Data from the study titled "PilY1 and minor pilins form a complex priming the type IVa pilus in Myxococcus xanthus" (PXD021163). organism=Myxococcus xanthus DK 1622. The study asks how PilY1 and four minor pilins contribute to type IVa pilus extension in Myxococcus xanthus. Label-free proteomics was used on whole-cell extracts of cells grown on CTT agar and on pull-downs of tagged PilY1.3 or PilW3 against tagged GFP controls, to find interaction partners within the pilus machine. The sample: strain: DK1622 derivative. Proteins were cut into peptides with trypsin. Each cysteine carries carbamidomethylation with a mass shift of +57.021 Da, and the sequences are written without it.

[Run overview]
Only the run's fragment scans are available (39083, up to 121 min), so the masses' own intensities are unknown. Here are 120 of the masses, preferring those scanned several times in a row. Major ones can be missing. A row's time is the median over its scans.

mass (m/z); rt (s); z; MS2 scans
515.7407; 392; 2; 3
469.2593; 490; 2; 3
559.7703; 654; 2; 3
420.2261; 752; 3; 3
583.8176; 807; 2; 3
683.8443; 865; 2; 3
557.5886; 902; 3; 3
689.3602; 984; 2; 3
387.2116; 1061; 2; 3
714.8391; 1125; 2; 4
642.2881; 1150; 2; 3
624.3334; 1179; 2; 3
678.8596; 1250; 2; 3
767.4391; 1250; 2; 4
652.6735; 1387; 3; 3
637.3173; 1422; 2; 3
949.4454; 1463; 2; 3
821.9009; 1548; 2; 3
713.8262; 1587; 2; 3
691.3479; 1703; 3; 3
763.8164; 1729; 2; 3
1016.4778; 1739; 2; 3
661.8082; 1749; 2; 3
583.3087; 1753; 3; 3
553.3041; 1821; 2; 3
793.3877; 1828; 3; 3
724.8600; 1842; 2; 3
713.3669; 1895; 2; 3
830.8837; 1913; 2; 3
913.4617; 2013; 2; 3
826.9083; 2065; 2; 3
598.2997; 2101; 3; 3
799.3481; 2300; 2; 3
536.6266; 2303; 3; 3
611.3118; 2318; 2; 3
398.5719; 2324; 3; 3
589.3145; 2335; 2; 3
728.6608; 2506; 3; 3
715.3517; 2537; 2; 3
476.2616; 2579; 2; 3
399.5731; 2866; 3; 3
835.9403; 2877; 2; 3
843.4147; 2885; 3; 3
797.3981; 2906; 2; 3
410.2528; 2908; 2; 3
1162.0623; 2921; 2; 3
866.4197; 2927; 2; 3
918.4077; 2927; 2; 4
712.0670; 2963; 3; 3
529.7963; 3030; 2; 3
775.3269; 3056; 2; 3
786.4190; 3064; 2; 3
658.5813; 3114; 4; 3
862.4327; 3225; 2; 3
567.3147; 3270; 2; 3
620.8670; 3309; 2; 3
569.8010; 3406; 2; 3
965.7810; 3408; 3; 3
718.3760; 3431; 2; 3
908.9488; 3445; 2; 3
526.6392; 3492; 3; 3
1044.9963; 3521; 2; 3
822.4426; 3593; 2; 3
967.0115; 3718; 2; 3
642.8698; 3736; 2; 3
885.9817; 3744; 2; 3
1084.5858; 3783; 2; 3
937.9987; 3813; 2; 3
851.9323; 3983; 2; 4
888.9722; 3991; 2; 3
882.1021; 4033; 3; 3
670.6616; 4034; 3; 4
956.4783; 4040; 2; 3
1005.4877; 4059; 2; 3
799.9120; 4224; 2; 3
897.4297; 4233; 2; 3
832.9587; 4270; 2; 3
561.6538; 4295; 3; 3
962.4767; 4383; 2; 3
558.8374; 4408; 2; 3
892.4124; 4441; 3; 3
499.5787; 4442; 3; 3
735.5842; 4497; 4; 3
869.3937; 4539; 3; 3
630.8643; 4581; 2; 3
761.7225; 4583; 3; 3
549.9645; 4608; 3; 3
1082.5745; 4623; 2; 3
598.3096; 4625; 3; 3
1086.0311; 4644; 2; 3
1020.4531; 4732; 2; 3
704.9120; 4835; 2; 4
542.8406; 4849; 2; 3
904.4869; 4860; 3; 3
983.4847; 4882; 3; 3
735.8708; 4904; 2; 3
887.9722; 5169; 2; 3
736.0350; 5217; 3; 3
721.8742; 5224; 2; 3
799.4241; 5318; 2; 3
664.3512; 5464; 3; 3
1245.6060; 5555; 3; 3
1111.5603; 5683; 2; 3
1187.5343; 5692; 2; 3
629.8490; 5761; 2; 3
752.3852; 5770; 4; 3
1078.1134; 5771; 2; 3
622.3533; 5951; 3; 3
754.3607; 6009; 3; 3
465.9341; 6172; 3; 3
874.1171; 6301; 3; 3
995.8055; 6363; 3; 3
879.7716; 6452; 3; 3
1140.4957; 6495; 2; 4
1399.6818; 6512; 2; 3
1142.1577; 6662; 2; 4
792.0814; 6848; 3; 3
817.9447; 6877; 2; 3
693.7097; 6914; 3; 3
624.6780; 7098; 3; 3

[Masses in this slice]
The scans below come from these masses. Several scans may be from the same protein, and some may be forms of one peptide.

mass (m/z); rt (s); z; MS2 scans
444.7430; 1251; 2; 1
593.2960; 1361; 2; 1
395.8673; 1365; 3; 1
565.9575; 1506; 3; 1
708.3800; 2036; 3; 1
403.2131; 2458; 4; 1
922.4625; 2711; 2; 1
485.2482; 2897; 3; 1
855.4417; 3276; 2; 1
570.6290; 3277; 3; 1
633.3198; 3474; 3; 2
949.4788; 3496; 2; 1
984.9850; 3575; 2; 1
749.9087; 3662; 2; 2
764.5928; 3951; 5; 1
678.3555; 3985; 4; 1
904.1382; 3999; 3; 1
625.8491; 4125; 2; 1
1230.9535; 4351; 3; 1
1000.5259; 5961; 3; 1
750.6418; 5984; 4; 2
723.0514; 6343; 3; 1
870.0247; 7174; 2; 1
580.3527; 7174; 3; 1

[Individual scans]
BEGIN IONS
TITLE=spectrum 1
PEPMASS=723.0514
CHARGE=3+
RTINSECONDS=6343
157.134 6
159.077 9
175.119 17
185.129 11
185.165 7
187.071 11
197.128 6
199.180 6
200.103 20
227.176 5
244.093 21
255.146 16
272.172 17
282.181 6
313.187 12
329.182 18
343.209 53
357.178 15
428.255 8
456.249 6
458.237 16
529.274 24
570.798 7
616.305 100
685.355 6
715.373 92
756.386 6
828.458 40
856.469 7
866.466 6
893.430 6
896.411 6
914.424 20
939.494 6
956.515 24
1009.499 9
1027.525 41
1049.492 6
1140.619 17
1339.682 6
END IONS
Putative peptide: GEGLVDGSQALLAQLVSADAPR
Match confidence: 99%
Runners-up: -
Ions assigned: 616.31 (y6), 715.37 (y7), 343.21 (y3), 828.46 (y8), 529.27 (y5), 956.52 (y9), 244.09 (b3), 200.10 (QA internal), 914.42 (b10), 329.18 (a4), 175.12 (y1), 272.17 (y2), 458.24 (y4), 255.15 (y2-NH3), 357.18 (b4), 313.19 (QAL internal), 185.13 (AL internal), 187.07 (b2), 159.08 (a2), 1009.50 (b11-H2O), 456.25 (b5), 896.41 (b10-H2O), 199.18 (LL-CO internal), 939.49 (y9-NH3), 157.13 (AL-CO internal), 1339.68 (b14), 227.18 (LL internal)

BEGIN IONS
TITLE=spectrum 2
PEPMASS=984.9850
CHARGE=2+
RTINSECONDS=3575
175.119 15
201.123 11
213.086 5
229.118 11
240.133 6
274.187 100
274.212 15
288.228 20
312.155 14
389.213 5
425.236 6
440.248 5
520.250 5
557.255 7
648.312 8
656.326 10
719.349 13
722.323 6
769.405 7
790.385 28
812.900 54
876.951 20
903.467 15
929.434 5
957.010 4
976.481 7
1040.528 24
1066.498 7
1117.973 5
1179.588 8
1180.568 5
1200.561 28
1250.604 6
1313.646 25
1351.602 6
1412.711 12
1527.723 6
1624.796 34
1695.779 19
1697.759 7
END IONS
Putative peptide: SEKPDVLCHLAAQMDVR
Match confidence: 99%
Runners-up: -
Ions assigned: 274.19 (y2), 812.90 (y14 2+), 1624.80 (y14), 790.39 (y7), 1200.56 (y10), 1313.65 (y11), 1040.53 (y9), 876.95 (y15 2+), 1695.78 (b15), 903.47 (y8), 175.12 (y1), 312.16 (PDV internal), 719.35 (y6), 1412.71 (y12), 656.33 (b6), 1179.59 (b10), 648.31 (y5), 557.26 (b5), 1066.50 (b9), 976.48 (prec-NH3 2+), 769.41 (b7), 1250.60 (b11), 1527.72 (y13), 425.24 (PDVL internal), 722.32 (PDVLCH internal), 440.25 (KPDV internal), 929.43 (b8), 520.25 (y4), 213.09 (PD internal), 389.21 (y3)

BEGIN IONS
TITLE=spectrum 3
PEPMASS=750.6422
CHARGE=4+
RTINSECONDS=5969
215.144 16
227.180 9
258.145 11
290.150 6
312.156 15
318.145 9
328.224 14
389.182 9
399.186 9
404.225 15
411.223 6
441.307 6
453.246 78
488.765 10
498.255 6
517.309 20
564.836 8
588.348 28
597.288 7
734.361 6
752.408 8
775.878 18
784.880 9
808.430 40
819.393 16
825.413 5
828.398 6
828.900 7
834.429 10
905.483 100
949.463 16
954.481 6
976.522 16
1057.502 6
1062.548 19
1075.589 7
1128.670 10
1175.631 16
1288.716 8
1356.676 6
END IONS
Putative peptide: GISPVDVADLTAADHYVTVVAPGYALTQR
Match confidence: 90%
Runners-up: -
Ions assigned: 905.48 (y8), 453.25 (y8 2+), 808.43 (y7), 588.35 (y5), 517.31 (y4), 976.52 (y9), 312.16 (PVD internal), 404.23 (y3), 258.15 (b3), 488.77 (y9 2+), 399.19 (SPVD internal), 318.15 (PGY internal), 389.18 (APGY internal), 597.29 (PVDVAD internal), 1075.59 (y10), 411.22 (PVDV internal)

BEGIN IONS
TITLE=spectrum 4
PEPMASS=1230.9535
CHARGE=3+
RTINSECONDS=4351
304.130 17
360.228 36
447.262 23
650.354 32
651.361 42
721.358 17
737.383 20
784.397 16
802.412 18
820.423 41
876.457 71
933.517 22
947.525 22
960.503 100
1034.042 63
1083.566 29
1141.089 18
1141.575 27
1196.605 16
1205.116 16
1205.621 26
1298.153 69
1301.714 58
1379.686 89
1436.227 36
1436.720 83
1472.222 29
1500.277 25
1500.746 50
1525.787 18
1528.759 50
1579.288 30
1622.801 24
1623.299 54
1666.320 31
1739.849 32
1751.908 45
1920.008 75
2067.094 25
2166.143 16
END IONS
Putative peptide: VIFSSTGGAIYGEQDVFPAPESHPTRPISPYGVSK
Match confidence: 99%
Runners-up: -
Ions assigned: 960.50 (y18 2+), 1379.69 (y25 2+), 1436.72 (y26 2+ M+1), 1920.01 (y18), 876.46 (y16 2+), 1298.15 (y24 2+), 1034.04 (y19 2+), 1301.71 (y12), 1623.30 (y31 2+ M+1), 1528.76 (y29 2+), 1751.91 (y16), 651.36 (y12 2+), 820.42 (b9), 1436.23 (y26 2+), 360.23 (b3), 1739.85 (y33 2+), 650.35 (y6), 1666.32 (y32 2+), 1579.29 (y30 2+), 1083.57 (y20 2+), 1205.62 (y22 2+ M+1), 2067.09 (y19), 1500.28 (y28 2+), 1622.80 (y31 2+), 447.26 (b4), 933.52 (b10), 947.53 (y9), 737.38 (y7), 802.41 (b9-H2O), 1141.09 (y21 2+), 1196.61 (y22-NH3 2+), 2166.14 (y20), 1205.12 (y22 2+)

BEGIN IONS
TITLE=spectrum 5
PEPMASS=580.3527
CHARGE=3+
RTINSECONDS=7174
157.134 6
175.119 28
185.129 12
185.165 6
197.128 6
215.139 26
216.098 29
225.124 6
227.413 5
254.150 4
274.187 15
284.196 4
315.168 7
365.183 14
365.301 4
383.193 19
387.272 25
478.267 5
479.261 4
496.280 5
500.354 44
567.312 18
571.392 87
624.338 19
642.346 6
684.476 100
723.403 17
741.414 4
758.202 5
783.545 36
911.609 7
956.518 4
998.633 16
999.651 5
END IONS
Putative peptide: ELGTLAGVSQVLALLVR
Match confidence: 99%
Runners-up: -
Ions assigned: 684.48 (y6), 571.39 (y5), 500.35 (y4), 783.55 (y7), 216.10 (SQ internal), 175.12 (y1), 215.14 (a2), 387.27 (y3), 383.19 (b4-H2O), 624.34 (b7-H2O), 567.31 (b6-H2O), 723.40 (b8-H2O), 998.63 (y9), 274.19 (y2), 185.13 (LA internal), 911.61 (y8), 315.17 (VSQ internal), 157.13 (LA-CO internal), 642.35 (b7), 225.12 (b2-H2O), 496.28 (b5-H2O), 284.20 (VLA internal), 741.41 (b8)

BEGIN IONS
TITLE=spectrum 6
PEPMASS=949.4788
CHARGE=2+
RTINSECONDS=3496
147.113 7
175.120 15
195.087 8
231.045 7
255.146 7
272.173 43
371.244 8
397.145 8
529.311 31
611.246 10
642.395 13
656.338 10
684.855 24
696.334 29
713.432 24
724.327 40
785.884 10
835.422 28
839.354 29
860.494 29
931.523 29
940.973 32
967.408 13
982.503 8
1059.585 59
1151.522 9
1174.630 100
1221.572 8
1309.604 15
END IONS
Putative peptide: LDVSDGHN[Deamidated]QAFALGTVPR
Match confidence: 99%
Runners-up: -
Ions assigned: 1174.63 (y11), 1059.59 (y10), 272.17 (y2), 724.33 (b7), 940.97 (prec-NH3 2+), 529.31 (y5), 696.33 (a7), 839.35 (b8), 931.52 (y9), 860.49 (y8), 835.42 (y16 2+), 713.43 (y7), 684.86 (y13 2+), 175.12 (y1), 967.41 (b9), 642.40 (y6), 785.88 (y15 2+), 656.34 (y12 2+), 397.15 (SDGH internal), 195.09 (GH internal), 371.24 (y3), 255.15 (y2-NH3)

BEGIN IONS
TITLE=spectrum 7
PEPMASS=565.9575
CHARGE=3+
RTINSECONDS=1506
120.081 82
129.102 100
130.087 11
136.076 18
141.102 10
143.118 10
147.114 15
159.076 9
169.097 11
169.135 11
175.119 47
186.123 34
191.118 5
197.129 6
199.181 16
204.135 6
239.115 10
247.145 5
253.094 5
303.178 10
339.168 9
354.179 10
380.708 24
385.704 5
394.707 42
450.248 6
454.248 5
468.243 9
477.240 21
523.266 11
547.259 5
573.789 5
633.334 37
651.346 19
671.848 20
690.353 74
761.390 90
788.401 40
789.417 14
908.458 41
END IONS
Putative peptide: [Gln->pyro-Glu]-QGGKPVTHFAGGVSNTR
Match confidence: 99%
Runners-up: -
Ions assigned: 761.39 (y8), 120.08 (Imm-F), 690.35 (y7), 175.12 (y1), 394.71 (b8 2+), 908.46 (y9), 788.40 (b8), 633.33 (y6), 186.12 (GK internal), 477.24 (y4), 671.85 (y13 2+), 651.35 (b7), 169.14 (PV-CO internal), 523.27 (y10 2+), 239.12 (TH internal), 354.18 (b4), 468.24 (b9 2+), 197.13 (PV internal), 385.70 (b8-H2O 2+), 573.79 (y11 2+)

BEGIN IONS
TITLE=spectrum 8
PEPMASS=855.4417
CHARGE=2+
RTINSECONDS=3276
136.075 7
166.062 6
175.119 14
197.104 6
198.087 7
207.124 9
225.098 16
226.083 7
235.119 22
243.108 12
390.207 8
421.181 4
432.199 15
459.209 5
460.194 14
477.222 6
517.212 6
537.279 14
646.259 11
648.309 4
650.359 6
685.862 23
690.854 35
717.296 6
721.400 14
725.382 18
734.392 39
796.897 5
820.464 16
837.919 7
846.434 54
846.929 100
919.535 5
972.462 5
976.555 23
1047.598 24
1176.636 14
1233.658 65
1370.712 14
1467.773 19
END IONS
Putative peptide: QNPHGEAGVVAIFSQR
Match confidence: 99%
Runners-up: -
Ions assigned: 846.93 (prec-NH3 2+), 1233.66 (y12), 846.43 (prec-H2O 2+), 734.39 (y14 2+), 1047.60 (y10), 976.56 (y9), 685.86 (y13 2+), 235.12 (PH internal), 1467.77 (y14), 725.38 (y14-H2O 2+), 820.46 (y7), 225.10 (b2-H2O), 537.28 (y4), 1370.71 (y13), 1176.64 (y11), 460.19 (b4-NH3), 175.12 (y1), 721.40 (y6), 243.11 (b2), 646.26 (b6-NH3), 207.12 (PH-CO internal), 390.21 (y3), 226.08 (b2-NH3), 517.21 (b5-NH3), 477.22 (b4), 650.36 (y5), 717.30 (b7-NH3), 459.21 (b4-H2O), 919.54 (y8), 972.46 (b10-NH3), 421.18 (PHGE internal)

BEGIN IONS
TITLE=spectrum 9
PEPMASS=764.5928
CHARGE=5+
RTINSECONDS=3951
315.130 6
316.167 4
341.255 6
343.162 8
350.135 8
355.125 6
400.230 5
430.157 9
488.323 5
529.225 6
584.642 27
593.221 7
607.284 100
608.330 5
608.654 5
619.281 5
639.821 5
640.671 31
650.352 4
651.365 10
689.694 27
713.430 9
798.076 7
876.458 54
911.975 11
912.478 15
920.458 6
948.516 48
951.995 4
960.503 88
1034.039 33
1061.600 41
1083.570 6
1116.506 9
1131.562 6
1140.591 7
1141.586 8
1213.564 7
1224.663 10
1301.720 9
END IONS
Against scan 4, the neutral mass is about 128.09 Da heavier. The peaks in common include that scan's y6, y12, y12 2+, y16 2+, y18 2+, y19 2+ and y20 2+. Shifted by that mass: scan 4's b3 to 488.32 (b4 here), b9 to 948.52 (b10 here), b10 to 1061.60 (b11 here).
Putative peptide: KVIFSSTGGAIYGEQDVFPAPESHPTRPISPYGVSK
Match confidence: 90%
Runners-up: -
Ions assigned: 960.50 (y18 2+), 876.46 (y16 2+), 948.52 (b10), 1061.60 (b11), 1034.04 (y19 2+), 640.67 (y18 3+), 689.69 (y19 3+), 584.64 (y16 3+), 912.48 (y17 2+ M+1), 911.98 (y17 2+), 651.37 (y12 2+), 1224.66 (b12), 430.16 (GEQD internal), 1301.72 (y12), 343.16 (QDV internal), 350.14 (YGE internal), 1083.57 (y20 2+), 341.26 (b3), 315.13 (GEQ internal), 488.32 (b4), 619.28 (PAPESH internal), 952.00 (y18-NH3 2+), 316.17 (FPA internal), 650.35 (y6)

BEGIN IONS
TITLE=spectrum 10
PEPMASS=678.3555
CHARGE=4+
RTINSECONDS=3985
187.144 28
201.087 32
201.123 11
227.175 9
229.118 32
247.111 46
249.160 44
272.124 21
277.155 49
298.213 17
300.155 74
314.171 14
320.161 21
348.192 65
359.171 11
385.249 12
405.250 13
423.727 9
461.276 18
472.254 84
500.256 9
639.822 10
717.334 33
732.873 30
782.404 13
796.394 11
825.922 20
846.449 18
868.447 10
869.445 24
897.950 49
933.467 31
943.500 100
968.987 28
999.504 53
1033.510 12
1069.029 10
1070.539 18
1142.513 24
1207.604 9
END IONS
Putative peptide: LYALLAEAAGSSVSVAHAPGKPGEQMR
Match confidence: 99%
Runners-up: -
Ions assigned: 348.19 (b3), 999.50 (y9), 897.95 (y18 2+), 277.16 (b2), 249.16 (a2), 717.33 (y6), 201.09 (AE internal), 933.47 (y19 2+), 732.87 (y14 2+), 968.99 (y20 2+), 869.45 (y17 2+), 272.12 (AEA internal), 825.92 (y16 2+), 1070.54 (y10), 461.28 (b4), 298.21 (ALL internal), 314.17 (LAE internal), 782.40 (y15 2+), 1033.51 (y21 2+), 359.17 (y6 2+), 639.82 (y12 2+), 1069.03 (y22 2+), 227.18 (LL internal), 1207.60 (y11), 500.26 (y9 2+)

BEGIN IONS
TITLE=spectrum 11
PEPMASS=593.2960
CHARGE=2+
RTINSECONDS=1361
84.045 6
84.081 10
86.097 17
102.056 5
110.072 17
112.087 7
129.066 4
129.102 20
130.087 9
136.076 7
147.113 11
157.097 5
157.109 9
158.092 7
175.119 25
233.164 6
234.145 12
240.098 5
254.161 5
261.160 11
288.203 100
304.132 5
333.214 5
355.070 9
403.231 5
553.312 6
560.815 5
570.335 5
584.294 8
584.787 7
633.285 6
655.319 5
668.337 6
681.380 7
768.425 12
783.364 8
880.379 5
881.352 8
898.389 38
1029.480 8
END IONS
Putative peptide: RPALDDDDLR
Match confidence: 99%
Runners-up: -
Ions assigned: 288.20 (y2), 898.39 (b8), 175.12 (y1), 86.10 (Imm-L/I), 157.11 (y1-H2O), 783.36 (b7), 584.29 (prec-H2O 2+), 1029.48 (y9), 112.09 (Imm-R-NH3), 158.09 (y1-NH3), 584.79 (prec-NH3 2+), 668.34 (b6), 633.29 (y5), 553.31 (b5), 880.38 (b8-H2O), 403.23 (y3), 254.16 (b2)

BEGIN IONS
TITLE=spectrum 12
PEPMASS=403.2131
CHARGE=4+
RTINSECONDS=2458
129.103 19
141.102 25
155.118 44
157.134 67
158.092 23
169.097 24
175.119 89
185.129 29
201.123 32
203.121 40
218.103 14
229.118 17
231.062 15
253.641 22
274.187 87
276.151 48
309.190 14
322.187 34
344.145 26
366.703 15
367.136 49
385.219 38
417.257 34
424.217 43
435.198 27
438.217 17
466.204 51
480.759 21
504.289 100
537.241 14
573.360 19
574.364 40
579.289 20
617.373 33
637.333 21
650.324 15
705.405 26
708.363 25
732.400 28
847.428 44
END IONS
Putative peptide: GGHDVIALDDLSGGKR
Match confidence: 99%
Runners-up: -
Ions assigned: 504.29 (y5), 175.12 (y1), 157.13 (IA-CO internal), 466.20 (b5), 367.14 (b4), 847.43 (y8), 424.22 (y8 2+), 417.26 (y4), 617.37 (y6), 201.12 (LS internal), 185.13 (IA internal), 732.40 (y7), 344.15 (LDD internal), 158.09 (y1-NH3), 480.76 (y9 2+), 579.29 (b6), 229.12 (LD internal), 231.06 (DD internal), 650.32 (b7), 366.70 (y7 2+), 309.19 (y6 2+)

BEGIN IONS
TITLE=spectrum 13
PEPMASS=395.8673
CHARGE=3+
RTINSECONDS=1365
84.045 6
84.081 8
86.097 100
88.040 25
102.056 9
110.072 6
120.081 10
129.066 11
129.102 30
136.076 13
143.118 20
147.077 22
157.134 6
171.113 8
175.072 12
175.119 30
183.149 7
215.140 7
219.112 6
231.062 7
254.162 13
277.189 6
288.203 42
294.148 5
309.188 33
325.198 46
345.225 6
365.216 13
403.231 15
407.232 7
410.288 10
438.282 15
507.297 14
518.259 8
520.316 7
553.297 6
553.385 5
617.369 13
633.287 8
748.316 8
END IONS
Same neutral mass as scan 11, in a different charge state and at about the same time. Shared peaks include scan 11's b2, y1, y2, y3 and y5.
Putative peptide: RPALDDDDLR
Match confidence: 99%
Runners-up: -
Ions assigned: 86.10 (Imm-L/I), 325.20 (b3), 288.20 (y2), 175.12 (y1), 88.04 (Imm-D), 438.28 (b4), 403.23 (y3), 254.16 (b2), 410.29 (a4), 633.29 (y5), 518.26 (y4), 748.32 (y6), 231.06 (DD internal)

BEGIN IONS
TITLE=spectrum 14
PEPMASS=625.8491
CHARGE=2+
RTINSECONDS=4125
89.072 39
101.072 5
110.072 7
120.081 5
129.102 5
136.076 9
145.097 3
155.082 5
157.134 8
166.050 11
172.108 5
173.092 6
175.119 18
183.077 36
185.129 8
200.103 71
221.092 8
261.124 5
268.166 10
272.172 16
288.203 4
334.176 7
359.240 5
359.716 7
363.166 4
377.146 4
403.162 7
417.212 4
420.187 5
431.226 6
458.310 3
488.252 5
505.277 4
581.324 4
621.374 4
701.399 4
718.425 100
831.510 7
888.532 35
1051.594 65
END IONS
Putative peptide: AQYGLPYVALR
Match confidence: 99%
Runners-up: -
Ions assigned: 718.43 (y6), 200.10 (b2), 1051.59 (y9), 183.08 (b2-NH3), 888.53 (y8), 175.12 (y1), 268.17 (GLP internal), 136.08 (Imm-Y), 157.13 (AL-CO internal), 221.09 (YG internal), 185.13 (AL internal), 334.18 (YGL internal), 403.16 (b4-NH3), 831.51 (y7), 359.72 (y6 2+), 431.23 (YGLP internal), 359.24 (y3), 420.19 (b4), 261.12 (PY internal), 172.11 (a2), 101.07 (Imm-Q), 701.40 (y6-NH3), 363.17 (b3), 288.20 (y2), 621.37 (y5), 458.31 (y4)

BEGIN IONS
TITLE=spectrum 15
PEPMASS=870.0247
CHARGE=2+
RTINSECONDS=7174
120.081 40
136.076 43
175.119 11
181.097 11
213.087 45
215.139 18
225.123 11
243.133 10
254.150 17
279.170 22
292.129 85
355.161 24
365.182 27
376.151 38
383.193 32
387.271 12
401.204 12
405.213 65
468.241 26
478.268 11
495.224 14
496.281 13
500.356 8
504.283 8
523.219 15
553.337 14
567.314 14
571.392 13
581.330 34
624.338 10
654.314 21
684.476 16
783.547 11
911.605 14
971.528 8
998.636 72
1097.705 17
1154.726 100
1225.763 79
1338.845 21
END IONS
Same neutral mass as scan 5, in a different charge state and at about the same time. Shared peaks include that scan's y1, y3, y4, y5, y6, y7, y8 and y9.
Putative peptide: ELGTLAGVSQVLALLVR
Match confidence: 99%
Runners-up: -
Ions assigned: 1154.73 (y11), 1225.76 (y12), 998.64 (y9), 383.19 (b4-H2O), 1338.85 (y13), 215.14 (a2), 1097.71 (y10), 684.48 (y6), 567.31 (b6-H2O), 911.61 (y8), 496.28 (b5-H2O), 571.39 (y5), 387.27 (y3), 401.20 (b4), 175.12 (y1), 783.55 (y7), 225.12 (b2-H2O), 624.34 (b7-H2O), 243.13 (b2), 500.36 (y4)

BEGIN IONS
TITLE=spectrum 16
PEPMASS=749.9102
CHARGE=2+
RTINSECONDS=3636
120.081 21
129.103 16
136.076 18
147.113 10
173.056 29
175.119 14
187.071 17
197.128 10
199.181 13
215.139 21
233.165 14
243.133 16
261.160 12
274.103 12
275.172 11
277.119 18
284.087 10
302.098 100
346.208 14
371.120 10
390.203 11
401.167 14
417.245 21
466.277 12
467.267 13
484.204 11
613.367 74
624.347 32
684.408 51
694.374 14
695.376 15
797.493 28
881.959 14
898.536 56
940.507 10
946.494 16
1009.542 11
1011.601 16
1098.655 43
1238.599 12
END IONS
Putative peptide: DGEVSLTLAPVAAQK
Match confidence: 99%
Runners-up: -
Ions assigned: 302.10 (b3), 613.37 (y6), 898.54 (y9), 684.41 (y7), 1098.66 (y11), 173.06 (b2), 797.49 (y8), 215.14 (LT internal), 417.25 (y4), 187.07 (GE internal), 129.10 (y1-H2O), 401.17 (b4), 346.21 (y3), 274.10 (a3), 275.17 (y2), 284.09 (b3-H2O), 197.13 (PV internal), 147.11 (y1)

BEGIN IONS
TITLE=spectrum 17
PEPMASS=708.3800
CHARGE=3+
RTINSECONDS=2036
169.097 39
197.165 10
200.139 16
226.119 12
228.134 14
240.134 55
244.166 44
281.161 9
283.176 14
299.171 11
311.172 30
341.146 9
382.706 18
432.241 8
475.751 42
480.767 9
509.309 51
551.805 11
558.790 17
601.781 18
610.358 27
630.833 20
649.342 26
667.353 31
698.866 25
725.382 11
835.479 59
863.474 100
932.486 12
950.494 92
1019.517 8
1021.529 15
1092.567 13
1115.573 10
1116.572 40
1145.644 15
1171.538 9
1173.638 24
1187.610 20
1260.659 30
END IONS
Putative peptide: ASRPAPSPVPAAAPQDTPPAPK
Match confidence: 99%
Runners-up: -
Ions assigned: 863.47 (b9), 950.49 (y9), 835.48 (a9), 240.13 (PAA internal), 509.31 (y5), 244.17 (y2), 475.75 (y9 2+), 169.10 (PA internal), 667.35 (b7), 311.17 (PAAA internal), 1260.66 (y13), 610.36 (y6), 649.34 (b7-H2O), 1173.64 (b13), 630.83 (y13 2+), 382.71 (b8 2+), 1145.64 (a13), 1021.53 (y10), 1092.57 (y11), 226.12 (PQ internal), 932.49 (y9-H2O), 725.38 (y7), 551.81 (b12 2+), 480.77 (b10 2+), 341.15 (PQD internal), 432.24 (b9 2+)

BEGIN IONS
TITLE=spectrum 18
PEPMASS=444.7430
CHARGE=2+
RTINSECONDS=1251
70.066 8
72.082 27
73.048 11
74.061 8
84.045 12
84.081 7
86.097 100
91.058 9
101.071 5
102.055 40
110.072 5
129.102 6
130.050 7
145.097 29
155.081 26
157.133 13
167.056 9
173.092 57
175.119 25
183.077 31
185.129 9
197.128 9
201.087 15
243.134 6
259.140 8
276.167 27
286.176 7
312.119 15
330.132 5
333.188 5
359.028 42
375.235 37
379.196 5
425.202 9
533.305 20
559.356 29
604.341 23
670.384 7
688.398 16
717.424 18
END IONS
Putative peptide: EAELAVTR
Match confidence: 99%
Runners-up: -
Ions assigned: 86.10 (Imm-L/I), 173.09 (a2), 102.06 (a1), 375.24 (y3), 183.08 (b2-H2O), 559.36 (y5), 72.08 (Imm-V), 276.17 (y2), 175.12 (y1), 688.40 (y6), 312.12 (b3-H2O), 201.09 (b2), 157.13 (LA-CO internal), 84.05 (Imm-E-H2O), 185.13 (LA internal), 425.20 (b4-H2O), 259.14 (y2-NH3), 74.06 (Imm-T), 670.38 (y6-H2O), 243.13 (EL internal), 330.13 (b3)
Probably mixed in: TALATVSAR/2 at m/z 445.26, with 286.18 (b3), 333.19 (y3), 533.31 (y5), 604.34 (y6), 717.42 (y7)

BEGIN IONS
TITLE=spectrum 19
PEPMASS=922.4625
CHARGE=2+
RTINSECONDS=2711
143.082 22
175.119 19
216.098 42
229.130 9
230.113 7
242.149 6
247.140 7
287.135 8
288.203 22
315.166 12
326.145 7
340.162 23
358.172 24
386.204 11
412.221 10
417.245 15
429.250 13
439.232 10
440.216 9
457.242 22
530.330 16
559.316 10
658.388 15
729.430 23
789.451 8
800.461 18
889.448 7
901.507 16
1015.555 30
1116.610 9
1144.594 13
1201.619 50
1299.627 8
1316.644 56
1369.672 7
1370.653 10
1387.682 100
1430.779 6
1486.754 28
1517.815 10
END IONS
Putative peptide: AASQVAN[Deamidated]GENTAAQLEIR
Match confidence: 99%
Runners-up: -
Ions assigned: 1387.68 (y13), 1316.64 (y12), 1201.62 (y11), 216.10 (SQ internal), 1015.56 (y9), 1486.75 (y14), 358.17 (b4), 729.43 (y6), 340.16 (b4-H2O), 457.24 (b5), 288.20 (y2), 143.08 (b2), 175.12 (y1), 800.46 (y7), 901.51 (y8), 530.33 (y4), 417.25 (y3), 658.39 (y5), 1144.59 (y10), 315.17 (SQV internal), 386.20 (ASQV internal), 439.23 (b5-H2O), 1370.65 (y13-NH3), 440.22 (b5-NH3), 1299.63 (y12-NH3), 287.14 (ASQ internal), 230.11 (b3), 1369.67 (y13-H2O), 242.15 (QL internal)

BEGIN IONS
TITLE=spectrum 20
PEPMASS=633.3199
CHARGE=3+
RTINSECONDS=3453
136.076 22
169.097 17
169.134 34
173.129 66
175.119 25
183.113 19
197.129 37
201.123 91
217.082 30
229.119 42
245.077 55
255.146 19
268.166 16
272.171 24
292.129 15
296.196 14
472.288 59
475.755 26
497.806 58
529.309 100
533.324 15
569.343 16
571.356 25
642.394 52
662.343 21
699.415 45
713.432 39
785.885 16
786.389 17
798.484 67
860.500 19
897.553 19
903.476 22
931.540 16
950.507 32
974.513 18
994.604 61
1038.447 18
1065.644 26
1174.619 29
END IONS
The same neutral mass as scan 6, in a different charge state. Shared peaks include scan 6's y2, y5, y6, y7, y8, y9, y11 and y15 2+.
Putative peptide: LDVSDGHN[Deamidated]QAFALGTVPR
Match confidence: 90%
Runners-up: LDVSDGHNQ[Deamidated]AFALGTVPR, probability 5%
These differ only in where the modification sits.
Ions assigned for the leading candidate: 529.31 (y5), 201.12 (a2), 472.29 (y4), 642.39 (y6), 229.12 (b2), 713.43 (y7), 197.13 (VP internal), 169.13 (VP-CO internal), 1174.62 (y11), 175.12 (y1), 272.17 (y2), 255.15 (y2-NH3), 860.50 (y8), 1038.45 (b10), 786.39 (y15 2+ M+1), 785.89 (y15 2+), 931.54 (y9)

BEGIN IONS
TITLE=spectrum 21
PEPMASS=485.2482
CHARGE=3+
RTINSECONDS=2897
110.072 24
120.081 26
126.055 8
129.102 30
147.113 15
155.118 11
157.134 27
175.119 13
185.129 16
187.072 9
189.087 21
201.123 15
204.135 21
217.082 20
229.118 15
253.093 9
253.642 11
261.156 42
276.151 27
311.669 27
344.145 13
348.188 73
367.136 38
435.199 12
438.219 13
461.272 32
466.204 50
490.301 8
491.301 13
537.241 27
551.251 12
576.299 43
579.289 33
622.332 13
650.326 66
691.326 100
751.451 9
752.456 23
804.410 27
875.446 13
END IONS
Compared with scan 12, this peptide measures about 156.10 Da lighter. Shared peaks include that scan's b4, b5, b6 and b7. Moved by the same mass: scan 12's y4 to 261.16 (y3 here), y5 to 348.19 (y4 here), y6 to 461.27 (y5 here), y7 to 576.30 (y6 here), y8 to 691.33 (y7 here).
Putative peptide: GGHDVIALDDLSGGK
Match confidence: 99%
Runners-up: -
Ions assigned: 691.33 (y7), 348.19 (y4), 650.33 (b7), 466.20 (b5), 576.30 (y6), 261.16 (y3), 367.14 (b4), 579.29 (b6), 461.27 (y5), 129.10 (y1-H2O), 157.13 (IA-CO internal), 804.41 (y8), 110.07 (Imm-H), 204.14 (y2), 185.13 (IA internal), 229.12 (LD internal), 147.11 (y1), 201.12 (LS internal), 344.15 (LDD internal), 875.45 (y9), 622.33 (a7), 253.09 (HD internal)

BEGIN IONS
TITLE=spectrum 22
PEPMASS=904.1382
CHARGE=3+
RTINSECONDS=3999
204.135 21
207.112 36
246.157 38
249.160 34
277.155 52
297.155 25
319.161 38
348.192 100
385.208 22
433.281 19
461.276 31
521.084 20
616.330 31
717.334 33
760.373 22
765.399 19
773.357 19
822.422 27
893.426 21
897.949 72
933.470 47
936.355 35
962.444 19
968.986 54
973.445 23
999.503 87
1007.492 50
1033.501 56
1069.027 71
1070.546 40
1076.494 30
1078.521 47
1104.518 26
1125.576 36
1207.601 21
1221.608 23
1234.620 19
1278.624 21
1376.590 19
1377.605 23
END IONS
Same neutral mass as scan 10, at another charge and at about the same time. Shared peaks include that scan's y9, y10, y11, y18 2+, y19 2+, y20 2+, y21 2+ and y22 2+.
Putative peptide: LYALLAEAAGSSVSVAHAPGKPGEQMR
Match confidence: 99%
Runners-up: -
Ions assigned: 348.19 (b3), 999.50 (y9), 897.95 (y18 2+), 1069.03 (y22 2+), 1033.50 (y21 2+), 968.99 (y20 2+), 277.16 (b2), 933.47 (y19 2+), 1070.55 (y10), 1125.58 (y23 2+), 249.16 (a2), 717.33 (y6), 461.28 (b4), 385.21 (LAEA internal), 1207.60 (y11), 433.28 (a4)

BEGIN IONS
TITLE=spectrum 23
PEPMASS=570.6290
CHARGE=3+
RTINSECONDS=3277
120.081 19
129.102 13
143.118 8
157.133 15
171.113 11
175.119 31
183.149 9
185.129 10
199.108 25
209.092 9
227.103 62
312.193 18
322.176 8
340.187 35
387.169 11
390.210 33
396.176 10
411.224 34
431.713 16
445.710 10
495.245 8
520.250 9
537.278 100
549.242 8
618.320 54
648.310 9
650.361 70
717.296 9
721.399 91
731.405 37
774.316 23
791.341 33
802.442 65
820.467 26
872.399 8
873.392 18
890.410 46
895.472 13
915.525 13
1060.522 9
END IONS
Same neutral mass as scan 8, at another charge and at about the same time. Recurring here: scan 8's y1, y3, y4, y5, y6 and y7.
Putative peptide: QNPHGEAGVVAIFSQR
Match confidence: 90%
Runners-up: -
Ions assigned: 537.28 (y4), 721.40 (y6), 650.36 (y5), 890.41 (b9), 390.21 (y3), 791.34 (b8), 175.12 (y1), 820.47 (y7), 774.32 (b8-NH3), 120.08 (Imm-F), 873.39 (b9-NH3), 157.13 (AI-CO internal), 171.11 (VA internal), 387.17 (b8-H2O 2+), 445.71 (b9 2+), 396.18 (b8 2+), 185.13 (AI internal), 1060.52 (b11), 717.30 (b7-NH3), 520.25 (y4-NH3), 549.24 (PHGEAG internal), 872.40 (b9-H2O), 495.25 (b10 2+), 143.12 (VA-CO internal)

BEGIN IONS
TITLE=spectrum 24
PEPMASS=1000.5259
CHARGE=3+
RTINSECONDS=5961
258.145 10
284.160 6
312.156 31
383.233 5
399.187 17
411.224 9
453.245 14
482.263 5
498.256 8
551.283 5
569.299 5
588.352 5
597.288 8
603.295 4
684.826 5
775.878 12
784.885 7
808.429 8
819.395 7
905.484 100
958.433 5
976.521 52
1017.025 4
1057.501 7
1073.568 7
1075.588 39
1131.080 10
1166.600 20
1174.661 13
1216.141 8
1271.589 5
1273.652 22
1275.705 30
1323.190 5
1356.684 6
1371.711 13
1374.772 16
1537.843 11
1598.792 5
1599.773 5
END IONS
Same neutral mass as scan 3, in a different charge state and at about the same time. Recurring here: that scan's b3, y5, y7, y8, y8 2+, y9 and y10.
Putative peptide: GISPVDVADLTAADHYVTVVAPGYALTQR
Match confidence: 99%
Runners-up: -
Ions assigned: 905.48 (y8), 976.52 (y9), 1075.59 (y10), 312.16 (PVD internal), 1275.71 (y12), 1273.65 (y24 2+), 1166.60 (y22 2+), 399.19 (SPVD internal), 1374.77 (y13), 453.25 (y8 2+), 1371.71 (y26 2+), 1174.66 (y11), 1537.84 (y14), 1131.08 (y21 2+), 258.15 (b3), 411.22 (PVDV internal), 808.43 (y7), 1216.14 (y23 2+), 597.29 (PVDVAD internal), 1073.57 (y20 2+), 284.16 (SPV internal), 551.28 (b6-H2O), 482.26 (PVDVA internal), 1323.19 (y25 2+), 588.35 (y5), 1017.03 (y19 2+)

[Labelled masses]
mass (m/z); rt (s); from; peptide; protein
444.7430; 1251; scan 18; EAELAVTR; PEGA domain-containing protein (Q1D0E3)
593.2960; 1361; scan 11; RPALDDDDLR; PEGA domain-containing protein (Q1D0E3)
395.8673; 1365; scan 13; RPALDDDDLR; PEGA domain-containing protein (Q1D0E3)
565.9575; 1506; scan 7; [Gln->pyro-Glu]-QGGKPVTHFAGGVSNTR; PEGA domain-containing protein (Q1D0E3)
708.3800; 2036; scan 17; ASRPAPSPVPAAAPQDTPPAPK; PEGA domain-containing protein (Q1D0E3)
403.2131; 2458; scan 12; GGHDVIALDDLSGGKR; galE
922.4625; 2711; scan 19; AASQVAN[Deamidated]GENTAAQLEIR; PEGA domain-containing protein (Q1D0E3)
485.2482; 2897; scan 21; GGHDVIALDDLSGGK; galE
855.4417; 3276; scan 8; QNPHGEAGVVAIFSQR; galE
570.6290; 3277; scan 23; QNPHGEAGVVAIFSQR; galE
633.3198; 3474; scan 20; LDVSDGHN[Deamidated]QAFALGTVPR (site uncertain); PEGA domain-containing protein (Q1D0E3)
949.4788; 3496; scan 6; LDVSDGHN[Deamidated]QAFALGTVPR; PEGA domain-containing protein (Q1D0E3)
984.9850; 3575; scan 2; SEKPDVLCHLAAQMDVR; galE
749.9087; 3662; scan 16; DGEVSLTLAPVAAQK; PEGA domain-containing protein (Q1D0E3)
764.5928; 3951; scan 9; KVIFSSTGGAIYGEQDVFPAPESHPTRPISPYGVSK; galE
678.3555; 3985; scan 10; LYALLAEAAGSSVSVAHAPGKPGEQMR; galE
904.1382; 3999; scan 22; LYALLAEAAGSSVSVAHAPGKPGEQMR; galE
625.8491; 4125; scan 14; AQYGLPYVALR; galE
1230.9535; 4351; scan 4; VIFSSTGGAIYGEQDVFPAPESHPTRPISPYGVSK; galE
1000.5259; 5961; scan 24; GISPVDVADLTAADHYVTVVAPGYALTQR; PEGA domain-containing protein (Q1D0E3)
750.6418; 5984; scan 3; GISPVDVADLTAADHYVTVVAPGYALTQR; PEGA domain-containing protein (Q1D0E3)
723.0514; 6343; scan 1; GEGLVDGSQALLAQLVSADAPR; PEGA domain-containing protein (Q1D0E3)
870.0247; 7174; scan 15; ELGTLAGVSQVLALLVR; PEGA domain-containing protein (Q1D0E3)
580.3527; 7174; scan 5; ELGTLAGVSQVLALLVR; PEGA domain-containing protein (Q1D0E3)

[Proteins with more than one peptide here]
- Scans 1, 3, 5, 6, 7, 11, 13, 15, 16, 17, 18, 19, 20 and 24: 10 peptides of PEGA domain-containing protein (MXAN_5743, Q1D0E3). These scans cover residues 76-83, 161-178, 236-264, 268-282, 306-322, 337-393, 482-503 and 597-606 of its 608 residues.
- Scans 2, 4, 8, 9, 10, 12, 14, 21, 22 and 23: 8 peptides of UDP-glucose 4-epimerase (galE, Q1D6M2). These scans cover residues 23-38, 63-79, 110-145, 157-167, 176-191 and 245-271 of its 314 residues.